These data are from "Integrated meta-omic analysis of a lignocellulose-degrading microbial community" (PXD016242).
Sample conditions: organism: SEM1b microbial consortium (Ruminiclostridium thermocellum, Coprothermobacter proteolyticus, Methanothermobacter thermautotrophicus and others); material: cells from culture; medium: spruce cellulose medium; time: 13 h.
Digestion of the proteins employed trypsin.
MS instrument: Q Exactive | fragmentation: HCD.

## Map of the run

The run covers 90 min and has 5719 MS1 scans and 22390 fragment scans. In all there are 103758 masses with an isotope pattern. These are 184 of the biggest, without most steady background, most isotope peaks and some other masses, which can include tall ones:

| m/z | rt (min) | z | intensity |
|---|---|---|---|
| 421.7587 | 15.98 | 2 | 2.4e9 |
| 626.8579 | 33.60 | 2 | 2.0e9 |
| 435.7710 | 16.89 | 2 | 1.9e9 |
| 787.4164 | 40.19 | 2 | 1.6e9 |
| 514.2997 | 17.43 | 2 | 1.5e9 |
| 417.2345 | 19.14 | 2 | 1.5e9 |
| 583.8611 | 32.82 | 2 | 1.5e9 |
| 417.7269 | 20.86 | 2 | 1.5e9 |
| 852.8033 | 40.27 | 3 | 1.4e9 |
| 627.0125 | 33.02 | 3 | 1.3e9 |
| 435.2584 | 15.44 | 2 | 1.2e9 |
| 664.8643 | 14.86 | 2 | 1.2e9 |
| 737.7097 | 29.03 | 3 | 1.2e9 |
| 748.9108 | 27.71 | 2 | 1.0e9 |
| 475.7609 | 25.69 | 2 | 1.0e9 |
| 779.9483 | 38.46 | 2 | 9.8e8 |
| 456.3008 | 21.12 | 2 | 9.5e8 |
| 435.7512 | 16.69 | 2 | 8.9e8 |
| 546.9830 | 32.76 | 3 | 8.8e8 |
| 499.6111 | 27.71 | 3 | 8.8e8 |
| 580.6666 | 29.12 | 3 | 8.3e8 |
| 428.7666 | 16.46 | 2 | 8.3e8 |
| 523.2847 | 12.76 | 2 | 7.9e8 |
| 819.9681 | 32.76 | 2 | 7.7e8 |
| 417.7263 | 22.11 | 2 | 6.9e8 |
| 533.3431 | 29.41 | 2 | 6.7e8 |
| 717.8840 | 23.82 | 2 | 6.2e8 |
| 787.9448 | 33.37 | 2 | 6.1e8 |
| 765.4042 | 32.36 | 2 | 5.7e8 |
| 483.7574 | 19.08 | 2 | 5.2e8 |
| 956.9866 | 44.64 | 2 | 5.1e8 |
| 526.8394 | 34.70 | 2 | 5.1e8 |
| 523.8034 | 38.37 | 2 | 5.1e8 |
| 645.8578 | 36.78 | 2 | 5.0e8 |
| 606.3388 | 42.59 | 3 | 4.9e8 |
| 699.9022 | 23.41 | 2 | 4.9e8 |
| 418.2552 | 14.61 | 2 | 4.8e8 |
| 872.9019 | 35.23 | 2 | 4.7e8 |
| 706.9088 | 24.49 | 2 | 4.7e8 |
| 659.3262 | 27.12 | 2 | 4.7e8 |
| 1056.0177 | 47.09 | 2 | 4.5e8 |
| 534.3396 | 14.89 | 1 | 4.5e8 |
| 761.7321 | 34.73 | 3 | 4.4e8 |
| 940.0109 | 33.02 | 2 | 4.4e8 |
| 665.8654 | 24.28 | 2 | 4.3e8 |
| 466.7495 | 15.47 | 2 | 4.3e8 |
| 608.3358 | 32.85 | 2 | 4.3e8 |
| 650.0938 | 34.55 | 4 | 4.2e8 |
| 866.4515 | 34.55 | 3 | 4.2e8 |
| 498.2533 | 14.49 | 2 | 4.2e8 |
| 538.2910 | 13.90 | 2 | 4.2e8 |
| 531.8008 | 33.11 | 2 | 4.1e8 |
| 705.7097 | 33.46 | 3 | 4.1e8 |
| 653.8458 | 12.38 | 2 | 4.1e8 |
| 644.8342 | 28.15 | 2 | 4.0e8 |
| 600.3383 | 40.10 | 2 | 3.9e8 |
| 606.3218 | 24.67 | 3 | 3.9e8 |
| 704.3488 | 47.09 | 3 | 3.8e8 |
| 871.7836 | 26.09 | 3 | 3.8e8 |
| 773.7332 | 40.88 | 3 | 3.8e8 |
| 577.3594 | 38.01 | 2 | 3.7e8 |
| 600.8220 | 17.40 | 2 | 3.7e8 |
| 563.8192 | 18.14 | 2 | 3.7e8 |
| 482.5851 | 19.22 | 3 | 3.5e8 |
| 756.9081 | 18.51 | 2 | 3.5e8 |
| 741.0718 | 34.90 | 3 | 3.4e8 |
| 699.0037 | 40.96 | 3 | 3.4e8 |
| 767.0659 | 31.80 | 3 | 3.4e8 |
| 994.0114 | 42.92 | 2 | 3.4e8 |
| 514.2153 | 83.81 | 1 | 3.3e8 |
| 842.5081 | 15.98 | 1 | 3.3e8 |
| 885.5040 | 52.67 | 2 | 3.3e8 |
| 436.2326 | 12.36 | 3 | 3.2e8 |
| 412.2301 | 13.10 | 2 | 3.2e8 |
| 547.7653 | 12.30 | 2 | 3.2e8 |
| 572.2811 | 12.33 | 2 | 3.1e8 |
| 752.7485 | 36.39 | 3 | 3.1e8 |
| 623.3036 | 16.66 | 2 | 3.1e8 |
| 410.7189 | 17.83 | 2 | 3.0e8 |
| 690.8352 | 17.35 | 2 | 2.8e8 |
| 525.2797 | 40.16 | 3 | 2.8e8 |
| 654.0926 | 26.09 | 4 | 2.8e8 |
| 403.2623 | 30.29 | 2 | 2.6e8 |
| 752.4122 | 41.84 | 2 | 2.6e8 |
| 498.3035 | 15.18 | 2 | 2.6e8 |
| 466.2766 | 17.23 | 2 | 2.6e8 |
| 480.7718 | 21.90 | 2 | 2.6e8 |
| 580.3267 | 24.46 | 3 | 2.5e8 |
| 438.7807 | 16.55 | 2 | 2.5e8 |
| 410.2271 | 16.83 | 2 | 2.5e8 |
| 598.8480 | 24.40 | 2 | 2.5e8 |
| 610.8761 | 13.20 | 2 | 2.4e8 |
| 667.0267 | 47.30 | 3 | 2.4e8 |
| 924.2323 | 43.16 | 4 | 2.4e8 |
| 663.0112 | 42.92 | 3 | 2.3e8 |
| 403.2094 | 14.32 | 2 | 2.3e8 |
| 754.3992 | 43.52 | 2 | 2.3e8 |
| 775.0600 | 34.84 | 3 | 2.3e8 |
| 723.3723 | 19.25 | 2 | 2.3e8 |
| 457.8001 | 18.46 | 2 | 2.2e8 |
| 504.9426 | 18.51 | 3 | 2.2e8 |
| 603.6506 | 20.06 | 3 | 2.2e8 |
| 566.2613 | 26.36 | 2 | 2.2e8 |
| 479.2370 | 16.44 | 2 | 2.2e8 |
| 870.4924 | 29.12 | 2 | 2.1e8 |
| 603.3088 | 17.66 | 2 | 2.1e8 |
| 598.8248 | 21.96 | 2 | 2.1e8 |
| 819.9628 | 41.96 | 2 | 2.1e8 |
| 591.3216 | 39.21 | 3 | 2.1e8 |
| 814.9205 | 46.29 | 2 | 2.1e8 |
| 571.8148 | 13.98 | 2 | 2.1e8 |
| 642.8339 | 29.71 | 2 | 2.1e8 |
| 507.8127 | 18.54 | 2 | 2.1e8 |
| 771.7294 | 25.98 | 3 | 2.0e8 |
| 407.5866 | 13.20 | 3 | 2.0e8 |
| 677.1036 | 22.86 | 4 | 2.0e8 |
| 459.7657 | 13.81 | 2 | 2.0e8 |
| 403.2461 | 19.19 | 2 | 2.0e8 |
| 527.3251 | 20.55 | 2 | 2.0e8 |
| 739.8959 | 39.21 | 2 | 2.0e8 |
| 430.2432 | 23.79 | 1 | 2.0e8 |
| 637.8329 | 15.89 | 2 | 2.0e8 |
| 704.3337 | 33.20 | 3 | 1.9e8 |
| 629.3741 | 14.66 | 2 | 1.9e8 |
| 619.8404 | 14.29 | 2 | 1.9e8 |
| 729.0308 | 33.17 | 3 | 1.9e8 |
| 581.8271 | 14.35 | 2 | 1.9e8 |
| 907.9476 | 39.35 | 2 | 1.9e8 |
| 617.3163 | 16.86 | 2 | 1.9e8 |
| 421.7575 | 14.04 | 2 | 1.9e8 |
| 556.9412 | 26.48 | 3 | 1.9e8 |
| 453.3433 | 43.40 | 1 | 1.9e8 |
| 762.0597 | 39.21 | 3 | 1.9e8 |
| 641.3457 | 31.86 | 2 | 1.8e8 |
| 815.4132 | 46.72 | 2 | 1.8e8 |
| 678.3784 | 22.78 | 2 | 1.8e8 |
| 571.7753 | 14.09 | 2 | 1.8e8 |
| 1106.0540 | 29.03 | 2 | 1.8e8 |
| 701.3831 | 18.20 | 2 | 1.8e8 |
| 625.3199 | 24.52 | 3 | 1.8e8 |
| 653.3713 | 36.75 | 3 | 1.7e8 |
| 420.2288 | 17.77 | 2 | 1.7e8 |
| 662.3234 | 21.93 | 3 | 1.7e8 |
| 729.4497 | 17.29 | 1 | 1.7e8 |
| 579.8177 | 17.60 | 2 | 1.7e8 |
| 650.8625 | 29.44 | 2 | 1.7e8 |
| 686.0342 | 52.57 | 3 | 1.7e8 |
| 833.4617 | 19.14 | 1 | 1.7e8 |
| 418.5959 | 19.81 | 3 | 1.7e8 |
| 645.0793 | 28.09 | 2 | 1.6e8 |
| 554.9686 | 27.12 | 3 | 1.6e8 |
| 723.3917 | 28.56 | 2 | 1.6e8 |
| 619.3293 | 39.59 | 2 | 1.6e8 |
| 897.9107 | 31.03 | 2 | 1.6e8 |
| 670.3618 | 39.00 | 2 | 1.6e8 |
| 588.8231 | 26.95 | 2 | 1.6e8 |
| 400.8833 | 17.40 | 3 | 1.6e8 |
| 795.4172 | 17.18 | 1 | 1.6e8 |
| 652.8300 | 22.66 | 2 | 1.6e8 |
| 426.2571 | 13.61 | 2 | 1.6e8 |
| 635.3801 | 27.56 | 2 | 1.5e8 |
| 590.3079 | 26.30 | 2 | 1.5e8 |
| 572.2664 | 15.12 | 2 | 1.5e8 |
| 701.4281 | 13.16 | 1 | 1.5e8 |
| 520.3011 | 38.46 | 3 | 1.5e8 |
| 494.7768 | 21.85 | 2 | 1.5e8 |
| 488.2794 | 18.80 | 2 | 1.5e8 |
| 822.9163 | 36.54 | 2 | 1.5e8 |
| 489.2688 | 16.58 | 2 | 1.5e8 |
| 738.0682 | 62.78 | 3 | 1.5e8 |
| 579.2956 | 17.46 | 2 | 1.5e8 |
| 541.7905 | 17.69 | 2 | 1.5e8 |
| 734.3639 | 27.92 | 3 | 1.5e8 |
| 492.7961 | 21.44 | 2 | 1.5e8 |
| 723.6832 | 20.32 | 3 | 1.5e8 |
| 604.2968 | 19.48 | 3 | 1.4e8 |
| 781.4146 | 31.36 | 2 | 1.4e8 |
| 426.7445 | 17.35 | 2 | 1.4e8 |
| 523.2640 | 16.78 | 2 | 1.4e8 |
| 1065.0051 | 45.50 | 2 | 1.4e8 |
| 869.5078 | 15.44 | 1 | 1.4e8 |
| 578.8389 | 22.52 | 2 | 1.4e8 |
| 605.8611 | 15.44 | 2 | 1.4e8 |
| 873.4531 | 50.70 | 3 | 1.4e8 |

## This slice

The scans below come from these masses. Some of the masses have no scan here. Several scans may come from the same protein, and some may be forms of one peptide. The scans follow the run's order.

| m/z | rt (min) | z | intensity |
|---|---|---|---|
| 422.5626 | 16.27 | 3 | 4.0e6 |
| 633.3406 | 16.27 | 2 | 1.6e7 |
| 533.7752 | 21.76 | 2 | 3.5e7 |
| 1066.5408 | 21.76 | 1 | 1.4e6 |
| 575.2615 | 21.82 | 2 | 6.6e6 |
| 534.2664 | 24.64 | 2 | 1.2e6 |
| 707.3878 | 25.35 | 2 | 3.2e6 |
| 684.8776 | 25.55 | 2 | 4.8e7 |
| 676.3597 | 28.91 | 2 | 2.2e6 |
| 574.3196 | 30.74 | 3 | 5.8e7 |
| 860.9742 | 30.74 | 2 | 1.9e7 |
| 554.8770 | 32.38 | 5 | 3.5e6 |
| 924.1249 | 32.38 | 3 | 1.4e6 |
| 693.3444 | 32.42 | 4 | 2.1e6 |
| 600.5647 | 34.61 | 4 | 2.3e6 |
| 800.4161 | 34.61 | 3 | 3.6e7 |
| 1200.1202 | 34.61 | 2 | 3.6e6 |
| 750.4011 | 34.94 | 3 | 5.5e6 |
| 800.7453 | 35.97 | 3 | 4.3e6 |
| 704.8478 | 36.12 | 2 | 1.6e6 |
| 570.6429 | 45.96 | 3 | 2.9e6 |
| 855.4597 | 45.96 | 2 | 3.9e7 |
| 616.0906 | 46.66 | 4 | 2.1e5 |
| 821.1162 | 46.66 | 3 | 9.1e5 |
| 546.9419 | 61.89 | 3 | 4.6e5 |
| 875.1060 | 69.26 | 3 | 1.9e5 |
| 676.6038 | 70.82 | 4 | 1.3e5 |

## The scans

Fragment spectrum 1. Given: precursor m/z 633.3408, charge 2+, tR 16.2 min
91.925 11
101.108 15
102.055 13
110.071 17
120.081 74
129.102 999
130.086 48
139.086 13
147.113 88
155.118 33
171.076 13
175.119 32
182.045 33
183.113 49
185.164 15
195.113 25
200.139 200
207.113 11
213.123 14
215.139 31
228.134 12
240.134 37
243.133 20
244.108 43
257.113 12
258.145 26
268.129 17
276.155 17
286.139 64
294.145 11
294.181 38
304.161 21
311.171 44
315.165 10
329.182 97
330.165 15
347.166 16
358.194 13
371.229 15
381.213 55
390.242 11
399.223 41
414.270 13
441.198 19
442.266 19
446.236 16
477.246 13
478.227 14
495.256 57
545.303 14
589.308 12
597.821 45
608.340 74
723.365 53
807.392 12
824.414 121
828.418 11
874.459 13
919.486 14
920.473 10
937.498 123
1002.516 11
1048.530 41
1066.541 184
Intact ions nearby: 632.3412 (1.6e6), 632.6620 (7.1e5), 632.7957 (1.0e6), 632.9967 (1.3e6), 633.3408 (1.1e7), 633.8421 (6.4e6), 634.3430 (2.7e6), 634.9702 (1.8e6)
Rank 1: AKELTDLNSFK
Confidence: 99%
Competing matches: none
Interpreted peaks:
147.113 y_1
294.181 y_2
381.213 y_3
495.256 y_4
608.340 y_5
723.365 y_6
824.414 y_7
937.498 y_8
1066.541 y_9
597.821 y_10²⁺
200.139 b_2
329.182 b_3
442.266 b_4
129.102 y_1-H2O
130.086 y_1-NH3
477.246 y_4-H2O
478.227 y_4-NH3
807.392 y_7-NH3
919.486 y_8-H2O
920.473 y_8-NH3
1048.530 y_9-H2O
589.308 y_10-NH3²⁺
183.113 b_2-NH3
311.171 b_3-H2O
414.270 a_4
215.139 int. LT
228.134 int. LN
240.134 int. KE-H2O
243.133 int. EL
258.145 int. KE
315.165 int. LNS
330.165 int. LTD
371.229 int. KEL
101.108 imm. K
102.055 imm. E
120.081 imm. F

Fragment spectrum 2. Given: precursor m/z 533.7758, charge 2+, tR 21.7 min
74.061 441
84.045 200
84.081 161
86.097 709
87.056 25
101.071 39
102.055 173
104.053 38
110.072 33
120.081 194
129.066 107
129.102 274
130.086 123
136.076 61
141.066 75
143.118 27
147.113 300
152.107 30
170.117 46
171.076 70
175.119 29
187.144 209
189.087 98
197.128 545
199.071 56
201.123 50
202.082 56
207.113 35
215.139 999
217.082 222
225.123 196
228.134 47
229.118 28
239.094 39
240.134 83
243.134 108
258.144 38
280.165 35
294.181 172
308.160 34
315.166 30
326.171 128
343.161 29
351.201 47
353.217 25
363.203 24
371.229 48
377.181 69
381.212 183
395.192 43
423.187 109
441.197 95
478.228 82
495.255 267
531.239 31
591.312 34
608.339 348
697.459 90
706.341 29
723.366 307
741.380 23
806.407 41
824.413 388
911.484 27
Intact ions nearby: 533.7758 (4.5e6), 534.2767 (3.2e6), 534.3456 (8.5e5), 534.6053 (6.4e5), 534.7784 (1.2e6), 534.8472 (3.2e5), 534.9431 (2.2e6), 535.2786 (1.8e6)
Against scan 1, the neutral mass is about 199.13 Da lighter. Recurring here: scan 1's y_1, y_2, y_3, y_4, y_5, y_6 and y_7. Moved by the same mass: scan 1's b_4 to 243.134 (b_2 here).
Rank 1: ELTDLNSFK
Confidence: 99%
Competing matches: none
Interpreted peaks:
147.113 y_1
294.181 y_2
381.212 y_3
495.255 y_4
608.339 y_5
723.366 y_6
824.413 y_7
243.134 b_2
129.102 y_1-H2O
130.086 y_1-NH3
363.203 y_3-H2O
478.228 y_4-NH3
591.312 y_5-NH3
706.341 y_6-NH3
806.407 y_7-H2O
225.123 b_2-H2O
326.171 b_3-H2O
441.197 b_4-H2O
102.055 a_1
215.139 a_2
189.087 int. TD-CO
199.071 int. TD-H2O
201.123 int. DL-CO
202.082 int. NS
217.082 int. TD
228.134 int. LN
229.118 int. DL
315.166 int. LNS
343.161 int. DLN
74.061 imm. T
84.045 imm. E-H2O
84.081 imm. K-NH3
86.097 imm. L/I
87.056 imm. N
120.081 imm. F

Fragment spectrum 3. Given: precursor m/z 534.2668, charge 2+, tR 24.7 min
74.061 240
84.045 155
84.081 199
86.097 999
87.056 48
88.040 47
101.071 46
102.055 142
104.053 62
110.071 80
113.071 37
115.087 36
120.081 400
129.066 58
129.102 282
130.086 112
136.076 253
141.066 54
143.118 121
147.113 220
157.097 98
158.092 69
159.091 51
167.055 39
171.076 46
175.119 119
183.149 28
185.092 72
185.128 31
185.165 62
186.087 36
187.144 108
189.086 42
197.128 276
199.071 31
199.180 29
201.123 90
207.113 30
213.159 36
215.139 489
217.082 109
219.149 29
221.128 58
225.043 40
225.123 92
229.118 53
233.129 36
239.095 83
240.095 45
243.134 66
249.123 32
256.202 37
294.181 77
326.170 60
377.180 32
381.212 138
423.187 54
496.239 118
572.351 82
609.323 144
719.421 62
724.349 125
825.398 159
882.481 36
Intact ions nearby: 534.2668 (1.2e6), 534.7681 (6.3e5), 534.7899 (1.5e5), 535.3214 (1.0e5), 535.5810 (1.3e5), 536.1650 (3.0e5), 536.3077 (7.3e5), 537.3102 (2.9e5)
Compared with scan 2, the neutral mass is about 0.98 Da heavier. Recurring here: scan 2's b_2, y_1, y_2 and y_3. Shifted by that mass: scan 2's y_4 to 496.239, y_5 to 609.323, y_6 to 724.349, y_7 to 825.398.
Rank 1: ELTDLN[+0.9840]SFK
Confidence: 99%
Competing matches: none
Interpreted peaks:
147.113 y_1
294.181 y_2
381.212 y_3
496.239 y_4
609.323 y_5
724.349 y_6
825.398 y_7
243.134 b_2
129.102 y_1-H2O
130.086 y_1-NH3
225.123 b_2-H2O
326.170 b_3-H2O
102.055 a_1
215.139 a_2
189.086 int. TD-CO
199.071 int. TD-H2O
201.123 int. DL-CO
217.082 int. TD
229.118 int. DL
74.061 imm. T
84.045 imm. E-H2O
84.081 imm. K-NH3
86.097 imm. L/I
88.040 imm. D
120.081 imm. F

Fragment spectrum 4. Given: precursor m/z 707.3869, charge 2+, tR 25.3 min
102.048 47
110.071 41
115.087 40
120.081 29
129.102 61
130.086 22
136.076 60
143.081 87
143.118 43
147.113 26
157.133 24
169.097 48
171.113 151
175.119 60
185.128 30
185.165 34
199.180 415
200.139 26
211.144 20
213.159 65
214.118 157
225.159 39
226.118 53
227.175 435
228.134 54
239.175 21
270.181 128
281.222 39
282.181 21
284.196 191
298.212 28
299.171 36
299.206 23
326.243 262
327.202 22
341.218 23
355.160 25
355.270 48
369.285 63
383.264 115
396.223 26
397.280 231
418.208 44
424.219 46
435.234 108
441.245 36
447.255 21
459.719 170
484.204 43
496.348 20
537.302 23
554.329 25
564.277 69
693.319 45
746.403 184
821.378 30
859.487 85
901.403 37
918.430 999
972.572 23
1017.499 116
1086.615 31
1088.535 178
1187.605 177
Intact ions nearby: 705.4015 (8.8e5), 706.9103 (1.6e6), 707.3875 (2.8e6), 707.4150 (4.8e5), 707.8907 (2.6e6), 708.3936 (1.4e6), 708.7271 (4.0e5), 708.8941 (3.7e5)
Rank 1: LIVAVPQEEPYR
Confidence: 90%
Competing matches: none
Interpreted peaks:
175.119 y_1
435.234 y_3
564.277 y_4
693.319 y_5
821.378 y_6
918.430 y_7
459.719 y_7²⁺
1017.499 y_8
1088.535 y_9
1187.605 y_10
227.175 b_2
326.243 b_3
397.280 b_4
496.348 b_5
418.208 y_3-NH3
901.403 y_7-NH3
199.180 a_2
369.285 a_4
143.118 int. VA-CO
171.113 int. VA
185.165 int. IV-CO
213.159 int. IV
226.118 int. PQ
270.181 int. VAV
284.196 int. IVA
355.160 int. PQE
383.264 int. IVAV
396.223 int. AVPQ
484.204 int. PQEE
136.076 imm. Y
Likely also present: AAALNIIPTTTGAAK (2+, m/z 706.91): b_2 143.081, y_1 147.113, b_3 214.118, b_4 327.202, b_5 441.245, y_5 447.255, b_6 554.329, y_8 746.403, y_9 859.487, y_10 972.572, y_11 1086.615

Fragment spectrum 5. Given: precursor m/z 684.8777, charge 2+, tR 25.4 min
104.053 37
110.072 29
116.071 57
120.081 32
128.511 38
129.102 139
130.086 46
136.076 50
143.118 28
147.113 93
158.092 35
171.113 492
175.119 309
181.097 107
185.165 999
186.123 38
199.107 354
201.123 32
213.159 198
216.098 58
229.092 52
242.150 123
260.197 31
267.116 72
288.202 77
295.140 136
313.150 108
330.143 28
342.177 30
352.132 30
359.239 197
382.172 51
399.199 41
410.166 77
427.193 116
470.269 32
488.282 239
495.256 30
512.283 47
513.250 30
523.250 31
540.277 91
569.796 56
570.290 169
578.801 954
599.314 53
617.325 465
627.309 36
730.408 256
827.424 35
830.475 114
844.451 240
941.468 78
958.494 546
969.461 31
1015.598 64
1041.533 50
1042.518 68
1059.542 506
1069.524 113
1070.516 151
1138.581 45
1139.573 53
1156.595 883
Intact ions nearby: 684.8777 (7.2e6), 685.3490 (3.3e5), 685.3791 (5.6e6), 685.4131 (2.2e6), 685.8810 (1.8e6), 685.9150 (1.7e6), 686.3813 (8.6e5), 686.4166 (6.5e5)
Rank 1: unknown

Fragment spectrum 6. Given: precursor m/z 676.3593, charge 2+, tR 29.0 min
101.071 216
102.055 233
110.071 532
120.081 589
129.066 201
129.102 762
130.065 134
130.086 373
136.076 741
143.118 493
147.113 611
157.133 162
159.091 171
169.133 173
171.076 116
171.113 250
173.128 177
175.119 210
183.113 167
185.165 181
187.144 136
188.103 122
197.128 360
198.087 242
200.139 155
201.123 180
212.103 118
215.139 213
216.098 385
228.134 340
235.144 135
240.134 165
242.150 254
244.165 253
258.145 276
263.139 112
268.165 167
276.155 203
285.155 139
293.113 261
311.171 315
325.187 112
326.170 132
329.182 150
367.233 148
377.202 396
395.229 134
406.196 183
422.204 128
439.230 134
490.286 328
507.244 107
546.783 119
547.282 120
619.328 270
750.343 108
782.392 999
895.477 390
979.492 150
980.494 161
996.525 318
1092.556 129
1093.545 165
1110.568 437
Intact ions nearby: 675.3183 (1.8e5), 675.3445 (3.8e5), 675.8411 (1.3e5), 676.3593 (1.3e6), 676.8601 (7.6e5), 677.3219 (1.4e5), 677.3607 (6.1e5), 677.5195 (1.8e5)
Rank 1: ALGQVTYELTEK
Confidence: 65%
Competing matches: AGLQVTYELTEK, 35%
Interpreted peaks under the best match:
147.113 y_1
276.155 y_2
377.202 y_3
490.286 y_4
619.328 y_5
782.392 y_6
1110.568 y_9
242.150 b_3
129.102 y_1-H2O
130.086 y_1-NH3
258.145 y_2-H2O
1092.556 y_9-H2O
1093.545 y_9-NH3
546.783 y_9-H2O²⁺
157.133 a_2
285.155 int. GQV
311.171 int. QVT-H2O
329.182 int. QVT
406.196 int. YEL
507.244 int. TYEL
101.071 imm. Q
102.055 imm. E
136.076 imm. Y
547.282 y_9-H2O²⁺ iso1

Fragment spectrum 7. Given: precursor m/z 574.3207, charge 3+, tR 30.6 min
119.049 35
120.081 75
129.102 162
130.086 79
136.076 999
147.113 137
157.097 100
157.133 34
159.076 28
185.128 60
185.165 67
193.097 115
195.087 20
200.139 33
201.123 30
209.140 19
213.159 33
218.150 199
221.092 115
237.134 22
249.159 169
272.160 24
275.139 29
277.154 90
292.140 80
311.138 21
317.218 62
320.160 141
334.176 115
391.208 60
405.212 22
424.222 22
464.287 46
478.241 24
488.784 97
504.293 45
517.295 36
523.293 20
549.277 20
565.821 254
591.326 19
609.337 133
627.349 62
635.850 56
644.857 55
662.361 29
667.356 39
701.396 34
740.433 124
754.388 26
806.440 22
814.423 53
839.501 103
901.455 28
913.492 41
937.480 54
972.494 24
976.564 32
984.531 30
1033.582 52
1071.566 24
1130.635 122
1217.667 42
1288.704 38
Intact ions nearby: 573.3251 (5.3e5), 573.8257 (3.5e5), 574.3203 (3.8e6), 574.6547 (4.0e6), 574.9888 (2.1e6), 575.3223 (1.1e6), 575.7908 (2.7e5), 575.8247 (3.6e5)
Rank 1: VGYLASPGHVLYFVAK
Confidence: 99%
Competing matches: none
Interpreted peaks:
147.113 y_1
218.150 y_2
317.218 y_3
464.287 y_4
627.349 y_5
740.433 y_6
839.501 y_7
976.564 y_8
488.784 y_8²⁺
1033.582 y_9
517.295 y_9²⁺
1130.635 y_10
565.821 y_10²⁺
1217.667 y_11
609.337 y_11²⁺
1288.704 y_12
644.857 y_12²⁺
701.396 y_13²⁺
157.097 b_2
320.160 b_3
130.086 y_1-NH3
200.139 y_2-H2O
201.123 y_2-NH3
635.850 y_12-H2O²⁺
129.102 a_2
157.133 int. LA-CO
159.076 int. AS
185.128 int. LA
185.165 int. VL-CO
193.097 int. GY-CO
195.087 int. GH
209.140 int. HV-CO
213.159 int. VL
221.092 int. GY
237.134 int. HV
249.159 int. YL-CO
272.160 int. LAS
277.154 int. YL
292.140 int. PGH
311.138 int. YF
334.176 int. GYL
391.208 int. PGHV
405.212 int. GYLA
424.222 int. LYF
504.293 int. PGHVL
523.293 int. VLYF
667.356 int. PGHVLY
120.081 imm. F
136.076 imm. Y

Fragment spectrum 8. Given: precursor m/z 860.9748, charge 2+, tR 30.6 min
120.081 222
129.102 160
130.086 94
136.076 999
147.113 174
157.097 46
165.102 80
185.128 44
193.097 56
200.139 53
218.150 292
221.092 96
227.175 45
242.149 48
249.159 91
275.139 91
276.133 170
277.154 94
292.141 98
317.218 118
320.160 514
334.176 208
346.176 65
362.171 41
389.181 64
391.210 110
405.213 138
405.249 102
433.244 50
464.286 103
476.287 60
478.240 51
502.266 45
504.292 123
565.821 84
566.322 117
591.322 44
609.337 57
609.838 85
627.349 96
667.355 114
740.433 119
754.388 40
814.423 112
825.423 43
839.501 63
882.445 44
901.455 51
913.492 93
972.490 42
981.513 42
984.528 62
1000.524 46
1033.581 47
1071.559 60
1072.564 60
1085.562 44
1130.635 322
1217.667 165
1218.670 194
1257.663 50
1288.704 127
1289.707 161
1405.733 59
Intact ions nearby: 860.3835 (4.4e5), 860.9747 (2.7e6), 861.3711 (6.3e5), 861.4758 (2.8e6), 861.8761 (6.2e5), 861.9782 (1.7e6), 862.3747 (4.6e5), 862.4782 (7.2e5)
Same neutral mass as scan 7, at another charge and at about the same time. Recurring here: that scan's y_6, y_7, y_9, y_10, y_10²⁺, y_11, y_11²⁺ and y_12.
Rank 1: VGYLASPGHVLYFVAK
Confidence: 99%
Competing matches: none
Interpreted peaks:
147.113 y_1
218.150 y_2
317.218 y_3
464.286 y_4
627.349 y_5
740.433 y_6
839.501 y_7
1033.581 y_9
1130.635 y_10
565.821 y_10²⁺
1217.667 y_11
609.337 y_11²⁺
1288.704 y_12
157.097 b_2
320.160 b_3
433.244 b_4
882.445 b_9
981.513 b_10
1257.663 b_12
130.086 y_1-NH3
200.139 y_2-H2O
129.102 a_2
405.249 a_4
185.128 int. LA
193.097 int. GY-CO
221.092 int. GY
249.159 int. YL-CO
277.154 int. YL
292.141 int. PGH
334.176 int. GYL
391.210 int. PGHV
405.213 int. GYLA
504.292 int. PGHVL
667.355 int. PGHVLY
120.081 imm. F
136.076 imm. Y
566.322 y_10²⁺ iso1
609.838 y_11²⁺ iso1
1218.670 y_11 iso1
1289.707 y_12 iso1

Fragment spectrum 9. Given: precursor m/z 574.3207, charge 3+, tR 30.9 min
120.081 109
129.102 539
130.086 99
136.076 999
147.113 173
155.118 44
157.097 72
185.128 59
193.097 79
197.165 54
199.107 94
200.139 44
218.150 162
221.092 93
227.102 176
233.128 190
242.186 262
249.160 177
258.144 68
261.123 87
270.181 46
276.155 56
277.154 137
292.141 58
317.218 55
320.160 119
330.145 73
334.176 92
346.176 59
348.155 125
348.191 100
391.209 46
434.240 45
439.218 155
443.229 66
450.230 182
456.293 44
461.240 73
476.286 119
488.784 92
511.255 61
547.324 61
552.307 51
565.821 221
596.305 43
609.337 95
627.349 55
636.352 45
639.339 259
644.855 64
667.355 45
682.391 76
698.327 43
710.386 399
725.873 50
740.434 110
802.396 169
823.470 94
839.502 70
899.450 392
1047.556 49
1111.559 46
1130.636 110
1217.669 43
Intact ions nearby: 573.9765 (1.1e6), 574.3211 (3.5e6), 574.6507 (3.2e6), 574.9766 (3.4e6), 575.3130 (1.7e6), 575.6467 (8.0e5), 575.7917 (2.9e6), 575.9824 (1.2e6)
Same precursor as scan 7 and at about the same time. Recurring here: that scan's y_6, y_7, y_8²⁺, y_10, y_10²⁺, y_11, y_11²⁺ and y_12²⁺.
Rank 1: VGYLASPGHVLYFVAK
Confidence: 99%
Competing matches: none
Interpreted peaks:
147.113 y_1
218.150 y_2
317.218 y_3
627.349 y_5
740.434 y_6
839.502 y_7
488.784 y_8²⁺
1130.636 y_10
565.821 y_10²⁺
1217.669 y_11
609.337 y_11²⁺
644.855 y_12²⁺
157.097 b_2
320.160 b_3
130.086 y_1-NH3
200.139 y_2-H2O
129.102 a_2
185.128 int. LA
193.097 int. GY-CO
221.092 int. GY
249.160 int. YL-CO
277.154 int. YL
292.141 int. PGH
334.176 int. GYL
348.191 int. YLA
391.209 int. PGHV
667.355 int. PGHVLY
120.081 imm. F
136.076 imm. Y

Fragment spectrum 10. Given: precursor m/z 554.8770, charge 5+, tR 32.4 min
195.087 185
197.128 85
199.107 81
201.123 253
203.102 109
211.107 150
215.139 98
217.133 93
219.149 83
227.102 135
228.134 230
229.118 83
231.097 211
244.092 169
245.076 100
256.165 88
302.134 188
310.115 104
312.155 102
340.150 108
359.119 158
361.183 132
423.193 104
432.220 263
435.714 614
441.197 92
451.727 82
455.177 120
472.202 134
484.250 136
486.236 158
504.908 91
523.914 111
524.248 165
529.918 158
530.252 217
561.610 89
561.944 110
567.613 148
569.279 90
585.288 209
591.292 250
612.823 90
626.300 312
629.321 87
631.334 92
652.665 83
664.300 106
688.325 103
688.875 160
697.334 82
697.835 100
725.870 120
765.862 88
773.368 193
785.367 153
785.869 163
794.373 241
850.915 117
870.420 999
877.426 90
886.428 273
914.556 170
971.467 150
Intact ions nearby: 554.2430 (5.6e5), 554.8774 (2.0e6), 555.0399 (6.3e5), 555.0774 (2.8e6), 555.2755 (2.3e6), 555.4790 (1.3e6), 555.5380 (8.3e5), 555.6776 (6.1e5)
Rank 1: LNEDLTEAIALGHDLGHTPFGHAGER
Confidence: 99%
Competing matches: none
Interpreted peaks:
361.183 y_3
432.220 y_4
569.279 y_5
626.300 y_6
773.368 y_7
870.420 y_8
435.714 y_8²⁺
971.467 y_9
486.236 y_9²⁺
697.334 y_13²⁺
765.862 y_14²⁺
794.373 y_15²⁺
529.918 y_15³⁺
850.915 y_16²⁺
567.613 y_16³⁺
591.292 y_17³⁺
652.665 y_19³⁺
228.134 b_2
472.202 b_4
585.288 b_5
688.325 y_13-H2O²⁺
785.367 y_15-H2O²⁺
877.426 y_17-H2O²⁺
211.107 b_2-NH3
340.150 b_3-NH3
455.177 b_4-NH3
195.087 int. GH
197.128 int. LT-H2O
199.107 int. TP
201.123 int. DL-CO
203.102 int. TE-CO
215.139 int. LT
229.118 int. DL
231.097 int. TE
244.092 int. NE
245.076 int. ED
256.165 int. AIA
302.134 int. TEA
310.115 int. GHD
359.119 int. NED
530.252 y_15³⁺ iso1
697.835 y_13²⁺ iso1
785.869 y_15-H2O²⁺ iso1

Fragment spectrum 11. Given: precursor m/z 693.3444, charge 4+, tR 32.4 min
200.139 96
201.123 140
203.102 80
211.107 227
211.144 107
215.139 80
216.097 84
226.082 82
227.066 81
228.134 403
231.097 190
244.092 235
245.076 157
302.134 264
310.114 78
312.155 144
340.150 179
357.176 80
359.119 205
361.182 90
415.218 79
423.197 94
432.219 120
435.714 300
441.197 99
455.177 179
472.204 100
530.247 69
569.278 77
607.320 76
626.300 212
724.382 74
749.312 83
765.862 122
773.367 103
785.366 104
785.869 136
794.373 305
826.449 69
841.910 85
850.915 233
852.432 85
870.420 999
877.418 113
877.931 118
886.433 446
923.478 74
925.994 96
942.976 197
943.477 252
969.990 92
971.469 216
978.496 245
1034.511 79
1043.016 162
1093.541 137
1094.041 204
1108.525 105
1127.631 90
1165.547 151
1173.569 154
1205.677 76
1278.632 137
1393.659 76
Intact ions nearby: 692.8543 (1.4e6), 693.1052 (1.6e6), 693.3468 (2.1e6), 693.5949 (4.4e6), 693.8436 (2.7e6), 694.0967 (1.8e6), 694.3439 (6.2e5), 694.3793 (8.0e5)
The same neutral mass as scan 10, in a different charge state and at about the same time. The peaks in common include scan 10's y_6, y_7, y_8, y_8²⁺, y_9, y_14²⁺, y_15²⁺ and y_16²⁺.
Rank 1: LNEDLTEAIALGHDLGHTPFGHAGER
Confidence: 99%
Competing matches: none
Interpreted peaks:
361.182 y_3
432.219 y_4
569.278 y_5
626.300 y_6
773.367 y_7
870.420 y_8
435.714 y_8²⁺
971.469 y_9
1108.525 y_10
1165.547 y_11
1278.632 y_12
1393.659 y_13
765.862 y_14²⁺
794.373 y_15²⁺
850.915 y_16²⁺
942.976 y_18²⁺
978.496 y_19²⁺
1043.016 y_20²⁺
1093.541 y_21²⁺
228.134 b_2
357.176 b_3
472.204 b_4
785.366 y_15-H2O²⁺
841.910 y_16-H2O²⁺
1034.511 y_20-NH3²⁺
211.107 b_2-NH3
340.150 b_3-NH3
455.177 b_4-NH3
200.139 a_2
203.102 int. TE-CO
215.139 int. LT
216.097 int. NE-CO
226.082 int. NE-H2O
227.066 int. ED-H2O
231.097 int. TE
244.092 int. NE
245.076 int. ED
302.134 int. TEA
310.114 int. GHD
359.119 int. NED
415.218 int. LTEA
423.197 int. LGHD
785.869 y_15-H2O²⁺ iso1
943.477 y_18²⁺ iso1
1094.041 y_21²⁺ iso1

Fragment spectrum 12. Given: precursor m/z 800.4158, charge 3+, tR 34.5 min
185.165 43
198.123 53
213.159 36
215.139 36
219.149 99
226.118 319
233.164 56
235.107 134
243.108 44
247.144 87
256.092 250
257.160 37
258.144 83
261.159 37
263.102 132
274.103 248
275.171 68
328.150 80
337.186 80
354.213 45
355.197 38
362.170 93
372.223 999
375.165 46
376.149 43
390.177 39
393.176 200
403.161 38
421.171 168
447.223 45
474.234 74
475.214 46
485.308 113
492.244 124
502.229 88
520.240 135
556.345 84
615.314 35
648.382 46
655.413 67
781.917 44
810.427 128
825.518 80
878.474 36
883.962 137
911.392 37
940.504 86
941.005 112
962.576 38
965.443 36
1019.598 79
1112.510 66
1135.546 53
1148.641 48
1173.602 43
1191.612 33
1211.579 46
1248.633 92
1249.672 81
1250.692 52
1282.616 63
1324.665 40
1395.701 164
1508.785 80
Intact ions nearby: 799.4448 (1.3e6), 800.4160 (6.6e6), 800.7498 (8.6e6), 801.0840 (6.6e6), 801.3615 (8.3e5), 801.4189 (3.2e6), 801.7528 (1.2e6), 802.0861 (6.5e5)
Rank 1: GTDFVIFGGQQTEGHGIVALPQK
Confidence: 99%
Competing matches: none
Interpreted peaks:
275.171 y_2
372.223 y_3
485.308 y_4
556.345 y_5
655.413 y_6
825.518 y_8
962.576 y_9
1019.598 y_10
1148.641 y_11
781.917 y_15²⁺
810.427 y_16²⁺
883.962 y_17²⁺
940.504 y_18²⁺
274.103 b_3
421.171 b_4
520.240 b_5
257.160 y_2-H2O
258.144 y_2-NH3
354.213 y_3-H2O
355.197 y_3-NH3
256.092 b_3-H2O
403.161 b_4-H2O
502.229 b_5-H2O
615.314 b_6-H2O
393.176 a_4
492.244 a_5
185.165 int. VI-CO
198.123 int. PQ-CO
213.159 int. VI
219.149 int. FV-CO
226.118 int. PQ
233.164 int. IF-CO
235.107 int. DF-CO
243.108 int. GGQ
247.144 int. FV
261.159 int. IF
263.102 int. DF
362.170 int. DFV
390.177 int. FGGQ
941.005 y_18²⁺ iso1

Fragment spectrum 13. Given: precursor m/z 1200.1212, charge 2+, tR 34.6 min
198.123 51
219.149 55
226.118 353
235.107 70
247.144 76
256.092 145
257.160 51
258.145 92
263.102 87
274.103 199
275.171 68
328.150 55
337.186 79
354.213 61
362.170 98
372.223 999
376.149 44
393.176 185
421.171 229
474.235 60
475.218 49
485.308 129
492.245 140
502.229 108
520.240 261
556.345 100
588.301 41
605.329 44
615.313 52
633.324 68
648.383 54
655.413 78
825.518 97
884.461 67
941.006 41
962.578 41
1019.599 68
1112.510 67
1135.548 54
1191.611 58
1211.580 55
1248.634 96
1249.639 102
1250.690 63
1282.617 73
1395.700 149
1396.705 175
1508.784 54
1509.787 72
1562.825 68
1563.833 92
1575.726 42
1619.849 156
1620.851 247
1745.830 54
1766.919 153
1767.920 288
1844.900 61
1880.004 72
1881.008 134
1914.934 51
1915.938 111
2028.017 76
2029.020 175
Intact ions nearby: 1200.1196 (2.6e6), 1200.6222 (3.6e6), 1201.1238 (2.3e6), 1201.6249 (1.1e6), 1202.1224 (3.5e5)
The same neutral mass as scan 12, at another charge and at about the same time. Shared peaks include that scan's y_2, y_3, y_4, y_5, y_6, y_8, y_9 and y_10.
Rank 1: GTDFVIFGGQQTEGHGIVALPQK
Confidence: 99%
Competing matches: none
Interpreted peaks:
275.171 y_2
372.223 y_3
485.308 y_4
556.345 y_5
655.413 y_6
825.518 y_8
962.578 y_9
1019.599 y_10
1562.825 y_15
1619.849 y_16
1766.919 y_17
1880.004 y_18
274.103 b_3
421.171 b_4
520.240 b_5
633.324 b_6
1914.934 b_19
2028.017 b_20
257.160 y_2-H2O
258.145 y_2-NH3
354.213 y_3-H2O
256.092 b_3-H2O
502.229 b_5-H2O
615.313 b_6-H2O
393.176 a_4
492.245 a_5
605.329 a_6
1191.611 prec-NH3²⁺
198.123 int. PQ-CO
219.149 int. FV-CO
226.118 int. PQ
235.107 int. DF-CO
247.144 int. FV
263.102 int. DF
362.170 int. DFV
1563.833 y_15 iso1
1620.851 y_16 iso1
1767.920 y_17 iso1
1881.008 y_18 iso1
1915.938 b_19 iso1
2029.020 b_20 iso1

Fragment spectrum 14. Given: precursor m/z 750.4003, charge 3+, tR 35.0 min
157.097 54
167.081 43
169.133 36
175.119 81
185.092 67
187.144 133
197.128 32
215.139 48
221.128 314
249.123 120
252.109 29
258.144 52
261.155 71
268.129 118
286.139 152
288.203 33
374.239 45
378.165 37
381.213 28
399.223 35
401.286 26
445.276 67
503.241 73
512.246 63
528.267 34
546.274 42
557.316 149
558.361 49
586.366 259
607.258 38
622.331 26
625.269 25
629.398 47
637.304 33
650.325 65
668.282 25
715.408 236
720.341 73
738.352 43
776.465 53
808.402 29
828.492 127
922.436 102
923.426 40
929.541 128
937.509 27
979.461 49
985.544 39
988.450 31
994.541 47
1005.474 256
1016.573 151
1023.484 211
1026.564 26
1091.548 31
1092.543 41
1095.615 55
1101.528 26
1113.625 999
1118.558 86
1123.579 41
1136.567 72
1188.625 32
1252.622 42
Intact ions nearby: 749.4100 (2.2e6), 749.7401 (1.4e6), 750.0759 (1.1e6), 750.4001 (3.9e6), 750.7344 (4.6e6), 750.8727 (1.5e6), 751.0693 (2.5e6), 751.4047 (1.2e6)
Rank 1: DGILNHTGNTIPSTLEGQIIR
Confidence: 99%
Competing matches: none
Interpreted peaks:
175.119 y_1
288.203 y_2
401.286 y_3
586.366 y_5
715.408 y_6
828.492 y_7
929.541 y_8
1016.573 y_9
1113.625 y_10
557.316 y_10²⁺
286.139 b_3
399.223 b_4
650.325 b_6
922.436 b_9
1023.484 b_10
512.246 b_10²⁺
1136.567 b_11
1095.615 y_10-H2O
268.129 b_3-H2O
381.213 b_4-H2O
1005.474 b_10-H2O
503.241 b_10-H2O²⁺
1118.558 b_11-H2O
258.144 a_3
622.331 a_6
157.097 int. PS-CO
167.081 int. PS-H2O
185.092 int. PS
187.144 int. TI-CO
197.128 int. TI-H2O
215.139 int. TI
252.109 int. NH
528.267 int. PSTLE
Likely also present: TFEEAM[+15.9949]FALALNK (2+, m/z 750.87): b_2 249.123, y_2 261.155, y_3 374.239, b_3 378.165, y_4 445.276, y_5 558.361, y_6 629.398, y_7 776.465, y_9 994.541, y_10 1123.579, y_11 1252.622

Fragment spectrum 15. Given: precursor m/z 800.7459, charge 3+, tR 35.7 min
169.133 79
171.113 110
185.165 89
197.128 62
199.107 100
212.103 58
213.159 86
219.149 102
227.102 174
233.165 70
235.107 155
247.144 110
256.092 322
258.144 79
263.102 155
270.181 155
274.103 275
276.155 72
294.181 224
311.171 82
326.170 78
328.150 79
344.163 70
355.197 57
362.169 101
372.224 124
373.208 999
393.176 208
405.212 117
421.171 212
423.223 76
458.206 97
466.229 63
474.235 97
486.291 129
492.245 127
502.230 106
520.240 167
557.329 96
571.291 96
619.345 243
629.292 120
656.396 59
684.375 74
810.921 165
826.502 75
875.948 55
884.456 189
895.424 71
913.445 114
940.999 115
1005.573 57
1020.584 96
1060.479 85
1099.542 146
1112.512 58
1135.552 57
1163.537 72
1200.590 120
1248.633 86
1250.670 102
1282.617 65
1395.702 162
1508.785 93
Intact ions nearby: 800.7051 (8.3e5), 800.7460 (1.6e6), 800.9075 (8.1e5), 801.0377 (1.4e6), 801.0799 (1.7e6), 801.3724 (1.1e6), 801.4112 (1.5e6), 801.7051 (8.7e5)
Relative to scan 13, the neutral mass is about 0.99 Da heavier. Shared peaks include scan 13's b_3, b_4 and b_5. Shifted by that mass: scan 13's y_2 to 276.155, y_3 to 373.208, y_4 to 486.291, y_5 to 557.329, y_6 to 656.396.
Rank 1: GTDFVIFGGQQTEGHGIVALPQ[+0.9840]K
Confidence: 99%
Competing matches: none
Interpreted peaks:
276.155 y_2
373.208 y_3
486.291 y_4
557.329 y_5
656.396 y_6
826.502 y_8
1020.584 y_10
1250.670 y_12
810.921 y_16²⁺
884.456 y_17²⁺
940.999 y_18²⁺
274.103 b_3
421.171 b_4
520.240 b_5
258.144 y_2-H2O
355.197 y_3-H2O
875.948 y_17-NH3²⁺
256.092 b_3-H2O
502.230 b_5-H2O
913.445 b_18-H2O²⁺
393.176 a_4
492.245 a_5
171.113 int. GI
185.165 int. VI-CO
199.107 int. PQ[+0.9840]-CO
213.159 int. VI
219.149 int. FV-CO
227.102 int. PQ[+0.9840]
235.107 int. DF-CO
247.144 int. FV
263.102 int. DF
270.181 int. GIV
362.169 int. DFV

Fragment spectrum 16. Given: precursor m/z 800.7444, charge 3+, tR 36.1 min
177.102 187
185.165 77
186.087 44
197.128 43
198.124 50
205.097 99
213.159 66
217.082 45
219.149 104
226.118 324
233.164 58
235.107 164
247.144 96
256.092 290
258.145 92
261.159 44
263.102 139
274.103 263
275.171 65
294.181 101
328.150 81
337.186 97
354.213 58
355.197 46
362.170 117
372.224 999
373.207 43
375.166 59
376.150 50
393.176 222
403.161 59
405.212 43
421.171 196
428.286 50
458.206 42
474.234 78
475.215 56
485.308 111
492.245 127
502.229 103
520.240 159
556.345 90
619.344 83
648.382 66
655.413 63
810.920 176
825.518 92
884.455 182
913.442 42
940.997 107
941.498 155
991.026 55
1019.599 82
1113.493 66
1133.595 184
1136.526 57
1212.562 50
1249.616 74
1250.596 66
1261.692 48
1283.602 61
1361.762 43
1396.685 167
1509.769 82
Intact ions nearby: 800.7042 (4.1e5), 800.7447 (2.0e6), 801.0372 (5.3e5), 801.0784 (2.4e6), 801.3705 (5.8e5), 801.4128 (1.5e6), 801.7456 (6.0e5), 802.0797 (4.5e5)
Rank 1: GTDFVIFGGQQ[+0.9840]TEGHGIVALPQK
Confidence: 50%
Competing matches: GTDFVIFGGQ[+0.9840]QTEGHGIVALPQK, 45%
Interpreted peaks under the best match:
275.171 y_2
372.224 y_3
485.308 y_4
556.345 y_5
655.413 y_6
825.518 y_8
1019.599 y_10
810.920 y_16²⁺
884.455 y_17²⁺
940.997 y_18²⁺
274.103 b_3
421.171 b_4
520.240 b_5
258.145 y_2-NH3
354.213 y_3-H2O
355.197 y_3-NH3
256.092 b_3-H2O
403.161 b_4-H2O
502.229 b_5-H2O
393.176 a_4
492.245 a_5
177.102 int. FG-CO
185.165 int. VI-CO
186.087 int. GQ
198.124 int. PQ-CO
205.097 int. FG
213.159 int. VI
217.082 int. TD
219.149 int. FV-CO
226.118 int. PQ
233.164 int. IF-CO
235.107 int. DF-CO
247.144 int. FV
261.159 int. IF
263.102 int. DF
362.170 int. DFV
941.498 y_18²⁺ iso1

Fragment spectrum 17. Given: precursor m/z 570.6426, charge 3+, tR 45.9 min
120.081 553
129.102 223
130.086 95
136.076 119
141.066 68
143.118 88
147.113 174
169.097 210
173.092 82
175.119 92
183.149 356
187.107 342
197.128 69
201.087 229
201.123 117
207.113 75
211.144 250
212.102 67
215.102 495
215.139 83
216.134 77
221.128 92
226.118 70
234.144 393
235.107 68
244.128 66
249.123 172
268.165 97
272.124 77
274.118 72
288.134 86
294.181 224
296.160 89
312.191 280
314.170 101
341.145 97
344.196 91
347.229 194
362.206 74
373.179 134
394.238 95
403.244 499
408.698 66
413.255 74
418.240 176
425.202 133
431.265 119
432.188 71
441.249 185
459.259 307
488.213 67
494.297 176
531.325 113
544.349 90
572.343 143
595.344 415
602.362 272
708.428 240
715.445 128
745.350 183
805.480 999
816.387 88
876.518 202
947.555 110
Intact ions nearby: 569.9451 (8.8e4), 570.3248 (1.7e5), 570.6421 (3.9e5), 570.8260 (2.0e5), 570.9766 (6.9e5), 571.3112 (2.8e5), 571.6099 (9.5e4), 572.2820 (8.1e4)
Rank 1: VDVGSFGTAAPLTFISK
Confidence: 99%
Competing matches: none
Interpreted peaks:
147.113 y_1
234.144 y_2
347.229 y_3
494.297 y_4
595.344 y_5
708.428 y_6
805.480 y_7
403.244 y_7²⁺
876.518 y_8
947.555 y_9
215.102 b_2
314.170 b_3
129.102 y_1-H2O
130.086 y_1-NH3
216.134 y_2-H2O
394.238 y_7-H2O²⁺
296.160 b_3-H2O
745.350 b_8-H2O
816.387 b_9-H2O
187.107 a_2
169.097 int. AP
173.092 int. TA
183.149 int. PL-CO
197.128 int. LT-H2O
201.123 int. IS
207.113 int. SF-CO
211.144 int. PL
215.139 int. LT
221.128 int. TF-CO
226.118 int. VGS-H2O
235.107 int. SF
244.128 int. VGS
249.123 int. TF
272.124 int. DVG
294.181 int. PLT-H2O
312.191 int. PLT
344.196 int. LTF-H2O
362.206 int. LTF
459.259 int. PLTF
572.343 int. PLTFI
120.081 imm. F

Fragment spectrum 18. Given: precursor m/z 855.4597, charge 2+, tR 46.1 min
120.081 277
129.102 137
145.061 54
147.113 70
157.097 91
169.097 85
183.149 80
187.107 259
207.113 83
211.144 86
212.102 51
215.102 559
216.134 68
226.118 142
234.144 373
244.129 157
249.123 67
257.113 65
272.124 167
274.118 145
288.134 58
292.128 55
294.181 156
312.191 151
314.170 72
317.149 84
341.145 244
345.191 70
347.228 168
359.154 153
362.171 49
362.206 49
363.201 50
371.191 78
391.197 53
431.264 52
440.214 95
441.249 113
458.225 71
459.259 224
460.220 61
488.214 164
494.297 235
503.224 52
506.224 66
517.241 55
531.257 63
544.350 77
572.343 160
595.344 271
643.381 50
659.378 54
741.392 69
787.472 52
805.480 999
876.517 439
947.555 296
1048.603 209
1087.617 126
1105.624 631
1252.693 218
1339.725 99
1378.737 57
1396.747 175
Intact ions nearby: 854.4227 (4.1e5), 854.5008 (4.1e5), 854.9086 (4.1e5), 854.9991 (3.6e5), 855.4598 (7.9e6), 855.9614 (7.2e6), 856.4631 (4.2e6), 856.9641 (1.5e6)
The same neutral mass as scan 17, in a different charge state and at about the same time. The peaks in common include scan 17's y_1, y_2, y_3, y_4, y_5, y_7, y_8 and y_9.
Rank 1: VDVGSFGTAAPLTFISK
Confidence: 99%
Competing matches: none
Interpreted peaks:
147.113 y_1
234.144 y_2
347.228 y_3
494.297 y_4
595.344 y_5
805.480 y_7
876.517 y_8
947.555 y_9
1048.603 y_10
1105.624 y_11
1252.693 y_12
1339.725 y_13
1396.747 y_14
215.102 b_2
314.170 b_3
371.191 b_4
458.225 b_5
129.102 y_1-H2O
216.134 y_2-H2O
787.472 y_7-H2O
1087.617 y_11-H2O
1378.737 y_14-H2O
440.214 b_5-H2O
187.107 a_2
145.061 int. GS
157.097 int. VG
169.097 int. AP
183.149 int. PL-CO
211.144 int. PL
226.118 int. VGS-H2O
244.129 int. VGS
249.123 int. TF
272.124 int. DVG
274.118 int. GSF-H2O
292.128 int. GSF
294.181 int. PLT-H2O
312.191 int. PLT
359.154 int. DVGS
362.206 int. LTF
391.197 int. VGSF
459.259 int. PLTF
572.343 int. PLTFI
659.378 int. PLTFIS
120.081 imm. F

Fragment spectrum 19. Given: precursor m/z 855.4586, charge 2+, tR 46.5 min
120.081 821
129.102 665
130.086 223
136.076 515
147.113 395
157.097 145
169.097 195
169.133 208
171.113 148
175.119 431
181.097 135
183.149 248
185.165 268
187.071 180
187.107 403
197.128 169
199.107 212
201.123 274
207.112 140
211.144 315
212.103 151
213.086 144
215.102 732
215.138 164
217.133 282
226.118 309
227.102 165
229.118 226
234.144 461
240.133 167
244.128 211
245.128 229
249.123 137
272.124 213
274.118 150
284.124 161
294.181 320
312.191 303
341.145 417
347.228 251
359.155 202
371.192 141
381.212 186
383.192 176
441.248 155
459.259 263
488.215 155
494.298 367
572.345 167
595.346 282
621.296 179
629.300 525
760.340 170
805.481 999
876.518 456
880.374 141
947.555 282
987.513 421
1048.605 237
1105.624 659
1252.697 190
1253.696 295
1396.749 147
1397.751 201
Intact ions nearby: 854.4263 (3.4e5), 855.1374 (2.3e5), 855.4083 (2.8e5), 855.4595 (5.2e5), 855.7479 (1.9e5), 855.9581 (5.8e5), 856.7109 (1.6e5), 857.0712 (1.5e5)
The same precursor as scan 18 and at about the same time. The peaks in common include scan 18's y_5, y_7, y_8, y_9, y_10, y_11, y_12 and y_14.
Rank 1: VDVGSFGTAAPLTFISK
Confidence: 99%
Competing matches: none
Interpreted peaks:
147.113 y_1
234.144 y_2
347.228 y_3
494.298 y_4
595.346 y_5
805.481 y_7
876.518 y_8
947.555 y_9
1048.605 y_10
1105.624 y_11
1252.697 y_12
1396.749 y_14
215.102 b_2
371.192 b_4
129.102 y_1-H2O
130.086 y_1-NH3
187.107 a_2
226.118 int. VGS-H2O
240.133 int. AAP
244.128 int. VGS
272.124 int. DVG
294.181 int. PLT-H2O
312.191 int. PLT
359.155 int. DVGS
459.259 int. PLTF
572.345 int. PLTFI
120.081 imm. F
1397.751 y_14 iso1

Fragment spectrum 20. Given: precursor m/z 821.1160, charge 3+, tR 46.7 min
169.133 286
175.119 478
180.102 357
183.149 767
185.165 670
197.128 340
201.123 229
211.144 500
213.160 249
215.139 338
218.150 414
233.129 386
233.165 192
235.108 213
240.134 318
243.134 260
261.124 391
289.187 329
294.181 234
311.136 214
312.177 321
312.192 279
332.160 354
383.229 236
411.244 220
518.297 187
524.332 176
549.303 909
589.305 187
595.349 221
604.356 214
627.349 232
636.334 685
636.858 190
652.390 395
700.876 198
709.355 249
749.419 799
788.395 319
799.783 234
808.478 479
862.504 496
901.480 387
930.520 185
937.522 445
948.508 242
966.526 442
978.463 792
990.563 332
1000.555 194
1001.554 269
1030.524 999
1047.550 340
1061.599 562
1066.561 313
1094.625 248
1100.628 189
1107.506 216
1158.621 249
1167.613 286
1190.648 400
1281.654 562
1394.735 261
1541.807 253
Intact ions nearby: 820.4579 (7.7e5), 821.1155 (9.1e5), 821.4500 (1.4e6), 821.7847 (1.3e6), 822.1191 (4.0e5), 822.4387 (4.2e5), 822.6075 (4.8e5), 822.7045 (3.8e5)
Rank 1: M[+15.9949]LIREELEKLEAQILSPYAAK
Confidence: 99%
Competing matches: none
Interpreted peaks:
218.150 y_2
289.187 y_3
549.303 y_5
636.334 y_6
749.419 y_7
862.504 y_8
990.563 y_9
1061.599 y_10
1190.648 y_11
966.526 y_17²⁺
261.124 b_2
788.395 b_6
901.480 b_7
1030.524 b_8
1158.621 b_9
700.876 b_11²⁺
201.123 y_2-NH3
197.128 b_2-CH4SO
1094.625 b_9-CH4SO
627.349 b_10-H2O²⁺
948.508 b_16-NH3²⁺
233.129 a_2
799.783 prec-CH4SO³⁺
332.160 int. PYA

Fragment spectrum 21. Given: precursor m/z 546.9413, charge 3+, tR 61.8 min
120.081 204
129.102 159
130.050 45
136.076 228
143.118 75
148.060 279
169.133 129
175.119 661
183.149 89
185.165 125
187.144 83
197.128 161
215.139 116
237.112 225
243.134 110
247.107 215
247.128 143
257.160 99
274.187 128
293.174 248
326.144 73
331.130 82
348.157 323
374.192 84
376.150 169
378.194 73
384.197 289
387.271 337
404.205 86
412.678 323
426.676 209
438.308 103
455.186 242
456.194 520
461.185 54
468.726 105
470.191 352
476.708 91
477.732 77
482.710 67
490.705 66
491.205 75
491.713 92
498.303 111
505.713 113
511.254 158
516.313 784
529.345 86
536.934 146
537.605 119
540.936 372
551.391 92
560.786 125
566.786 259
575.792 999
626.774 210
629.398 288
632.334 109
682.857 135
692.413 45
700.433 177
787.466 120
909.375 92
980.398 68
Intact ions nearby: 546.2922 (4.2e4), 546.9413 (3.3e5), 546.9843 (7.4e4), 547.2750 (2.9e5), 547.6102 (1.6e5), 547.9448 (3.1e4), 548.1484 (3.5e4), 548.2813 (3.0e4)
Rank 1: not identified

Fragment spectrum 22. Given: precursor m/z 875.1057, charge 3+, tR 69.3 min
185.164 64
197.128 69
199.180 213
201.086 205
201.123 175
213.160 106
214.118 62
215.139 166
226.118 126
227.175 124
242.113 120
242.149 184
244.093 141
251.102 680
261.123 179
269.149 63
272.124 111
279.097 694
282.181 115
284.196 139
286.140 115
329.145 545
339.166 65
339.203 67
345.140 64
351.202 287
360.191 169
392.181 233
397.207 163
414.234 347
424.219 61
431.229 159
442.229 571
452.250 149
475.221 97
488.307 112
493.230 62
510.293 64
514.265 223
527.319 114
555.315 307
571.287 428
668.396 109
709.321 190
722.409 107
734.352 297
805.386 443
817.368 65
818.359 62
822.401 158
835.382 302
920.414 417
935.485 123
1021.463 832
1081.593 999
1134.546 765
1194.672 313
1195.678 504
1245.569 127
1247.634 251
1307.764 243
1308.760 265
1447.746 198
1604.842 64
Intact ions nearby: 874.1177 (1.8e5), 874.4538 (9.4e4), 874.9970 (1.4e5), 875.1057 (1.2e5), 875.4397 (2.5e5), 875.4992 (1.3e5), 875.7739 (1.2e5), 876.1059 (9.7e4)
Rank 1: DYLTENVGQGVSLIITDAYGYGFK
Confidence: 99%
Competing matches: none
Interpreted peaks:
351.202 y_3
514.265 y_4
571.287 y_5
734.352 y_6
805.386 y_7
920.414 y_8
1021.463 y_9
1134.546 y_10
1247.634 y_11
1447.746 y_13
279.097 b_2
392.181 b_3
493.230 b_4
835.382 b_7
935.485 y_18-H2O²⁺
475.221 b_4-H2O
817.368 b_7-H2O
818.359 b_7-NH3
1245.569 b_12-H2O
251.102 a_2
197.128 int. LT-H2O
199.180 int. LI-CO
201.123 int. SL
214.118 int. NV
215.139 int. LT
227.175 int. LI
244.093 int. EN
345.140 int. TEN

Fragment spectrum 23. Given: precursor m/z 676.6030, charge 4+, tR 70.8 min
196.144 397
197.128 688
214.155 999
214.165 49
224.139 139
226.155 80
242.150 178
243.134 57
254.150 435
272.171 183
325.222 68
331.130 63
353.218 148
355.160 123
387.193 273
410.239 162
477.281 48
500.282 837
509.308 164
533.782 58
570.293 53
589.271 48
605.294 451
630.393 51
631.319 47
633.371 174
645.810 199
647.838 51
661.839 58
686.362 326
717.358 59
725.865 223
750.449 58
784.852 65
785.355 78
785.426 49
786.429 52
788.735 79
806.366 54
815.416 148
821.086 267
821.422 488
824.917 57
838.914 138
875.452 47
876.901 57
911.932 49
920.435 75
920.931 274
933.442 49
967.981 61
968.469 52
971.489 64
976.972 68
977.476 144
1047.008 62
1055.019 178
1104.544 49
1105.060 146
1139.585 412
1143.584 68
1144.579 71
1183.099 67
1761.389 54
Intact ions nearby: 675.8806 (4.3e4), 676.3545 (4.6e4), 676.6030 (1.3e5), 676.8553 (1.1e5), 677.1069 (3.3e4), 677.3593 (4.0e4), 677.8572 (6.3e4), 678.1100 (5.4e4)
Rank 1: no reliable match

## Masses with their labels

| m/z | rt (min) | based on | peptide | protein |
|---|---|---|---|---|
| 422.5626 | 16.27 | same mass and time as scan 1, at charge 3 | AKELTDLNSFK | Extracellular solute-binding protein family 3 (A3DJ59) |
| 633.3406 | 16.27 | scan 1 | AKELTDLNSFK | Extracellular solute-binding protein family 3 (A3DJ59) |
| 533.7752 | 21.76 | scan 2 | ELTDLNSFK | Extracellular solute-binding protein family 3 (A3DJ59) |
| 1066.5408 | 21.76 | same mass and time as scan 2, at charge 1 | ELTDLNSFK | Extracellular solute-binding protein family 3 (A3DJ59) |
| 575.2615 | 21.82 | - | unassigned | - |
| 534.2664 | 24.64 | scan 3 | ELTDLN[+0.9840]SFK | Extracellular solute-binding protein family 3 (A3DJ59) |
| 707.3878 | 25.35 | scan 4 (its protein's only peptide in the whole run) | LIVAVPQEEPYR | ATP phosphoribosyltransferase (A0A7J4MWN6) (rests on one peptide) |
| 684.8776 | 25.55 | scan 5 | unassigned | - |
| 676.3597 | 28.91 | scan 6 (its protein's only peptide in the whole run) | ALGQVTYELTEK (uncertain) | N-acetylneuraminate synthase (A0A1H2QRR9), if the peptide is right (rests on one peptide) |
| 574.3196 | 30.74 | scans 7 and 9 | VGYLASPGHVLYFVAK | Extracellular solute-binding protein family 3 (A3DJ59) |
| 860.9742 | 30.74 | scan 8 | VGYLASPGHVLYFVAK | Extracellular solute-binding protein family 3 (A3DJ59) |
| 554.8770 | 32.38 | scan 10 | LNEDLTEAIALGHDLGHTPFGHAGER | Deoxyguanosinetriphosphate triphosphohydrolase-like protein (A3DDV2) |
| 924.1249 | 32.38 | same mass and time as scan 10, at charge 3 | LNEDLTEAIALGHDLGHTPFGHAGER | Deoxyguanosinetriphosphate triphosphohydrolase-like protein (A3DDV2) |
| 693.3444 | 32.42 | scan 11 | LNEDLTEAIALGHDLGHTPFGHAGER | Deoxyguanosinetriphosphate triphosphohydrolase-like protein (A3DDV2) |
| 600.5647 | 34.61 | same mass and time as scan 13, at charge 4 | GTDFVIFGGQQTEGHGIVALPQK | Extracellular solute-binding protein family 3 (A3DJ59) |
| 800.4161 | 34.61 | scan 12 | GTDFVIFGGQQTEGHGIVALPQK | Extracellular solute-binding protein family 3 (A3DJ59) |
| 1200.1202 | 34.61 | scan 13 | GTDFVIFGGQQTEGHGIVALPQK | Extracellular solute-binding protein family 3 (A3DJ59) |
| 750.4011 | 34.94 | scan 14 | DGILNHTGNTIPSTLEGQIIR | Deoxyguanosinetriphosphate triphosphohydrolase-like protein (A3DDV2) |
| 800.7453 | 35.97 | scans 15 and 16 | GTDFVIFGGQQTEGHGIVALPQ[+0.9840]K | Extracellular solute-binding protein family 3 (A3DJ59) |
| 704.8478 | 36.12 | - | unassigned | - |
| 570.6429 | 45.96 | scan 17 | VDVGSFGTAAPLTFISK | Extracellular solute-binding protein family 3 (A3DJ59) |
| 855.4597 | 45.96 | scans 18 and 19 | VDVGSFGTAAPLTFISK | Extracellular solute-binding protein family 3 (A3DJ59) |
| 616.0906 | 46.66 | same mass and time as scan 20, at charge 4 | M[+15.9949]LIREELEKLEAQILSPYAAK | Deoxyguanosinetriphosphate triphosphohydrolase-like protein (A3DDV2) |
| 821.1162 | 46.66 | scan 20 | M[+15.9949]LIREELEKLEAQILSPYAAK | Deoxyguanosinetriphosphate triphosphohydrolase-like protein (A3DDV2) |
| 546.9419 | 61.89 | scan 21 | unassigned | - |
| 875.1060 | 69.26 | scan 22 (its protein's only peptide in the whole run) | DYLTENVGQGVSLIITDAYGYGFK | Basal-body rod modification protein FlgD (A3DCN1) (rests on one peptide) |
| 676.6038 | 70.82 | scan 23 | unassigned | - |

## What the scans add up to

- Scans 1, 2, 3, 7, 8, 9, 12, 13, 15, 16, 17, 18 and 19: 5 peptides of Extracellular solute-binding protein family 3 (Cthe_2789, A3DJ59, Acetivibrio thermocellus). These scans cover residues 52-67 and 99-149 of its 360 residues.
- Scans 10, 11, 14 and 20: 3 peptides of Deoxyguanosinetriphosphate triphosphohydrolase-like protein (Cthe_0897, A3DDV2, Acetivibrio thermocellus). These scans cover residues 1-21, 95-120 and 157-177 of its 331 residues.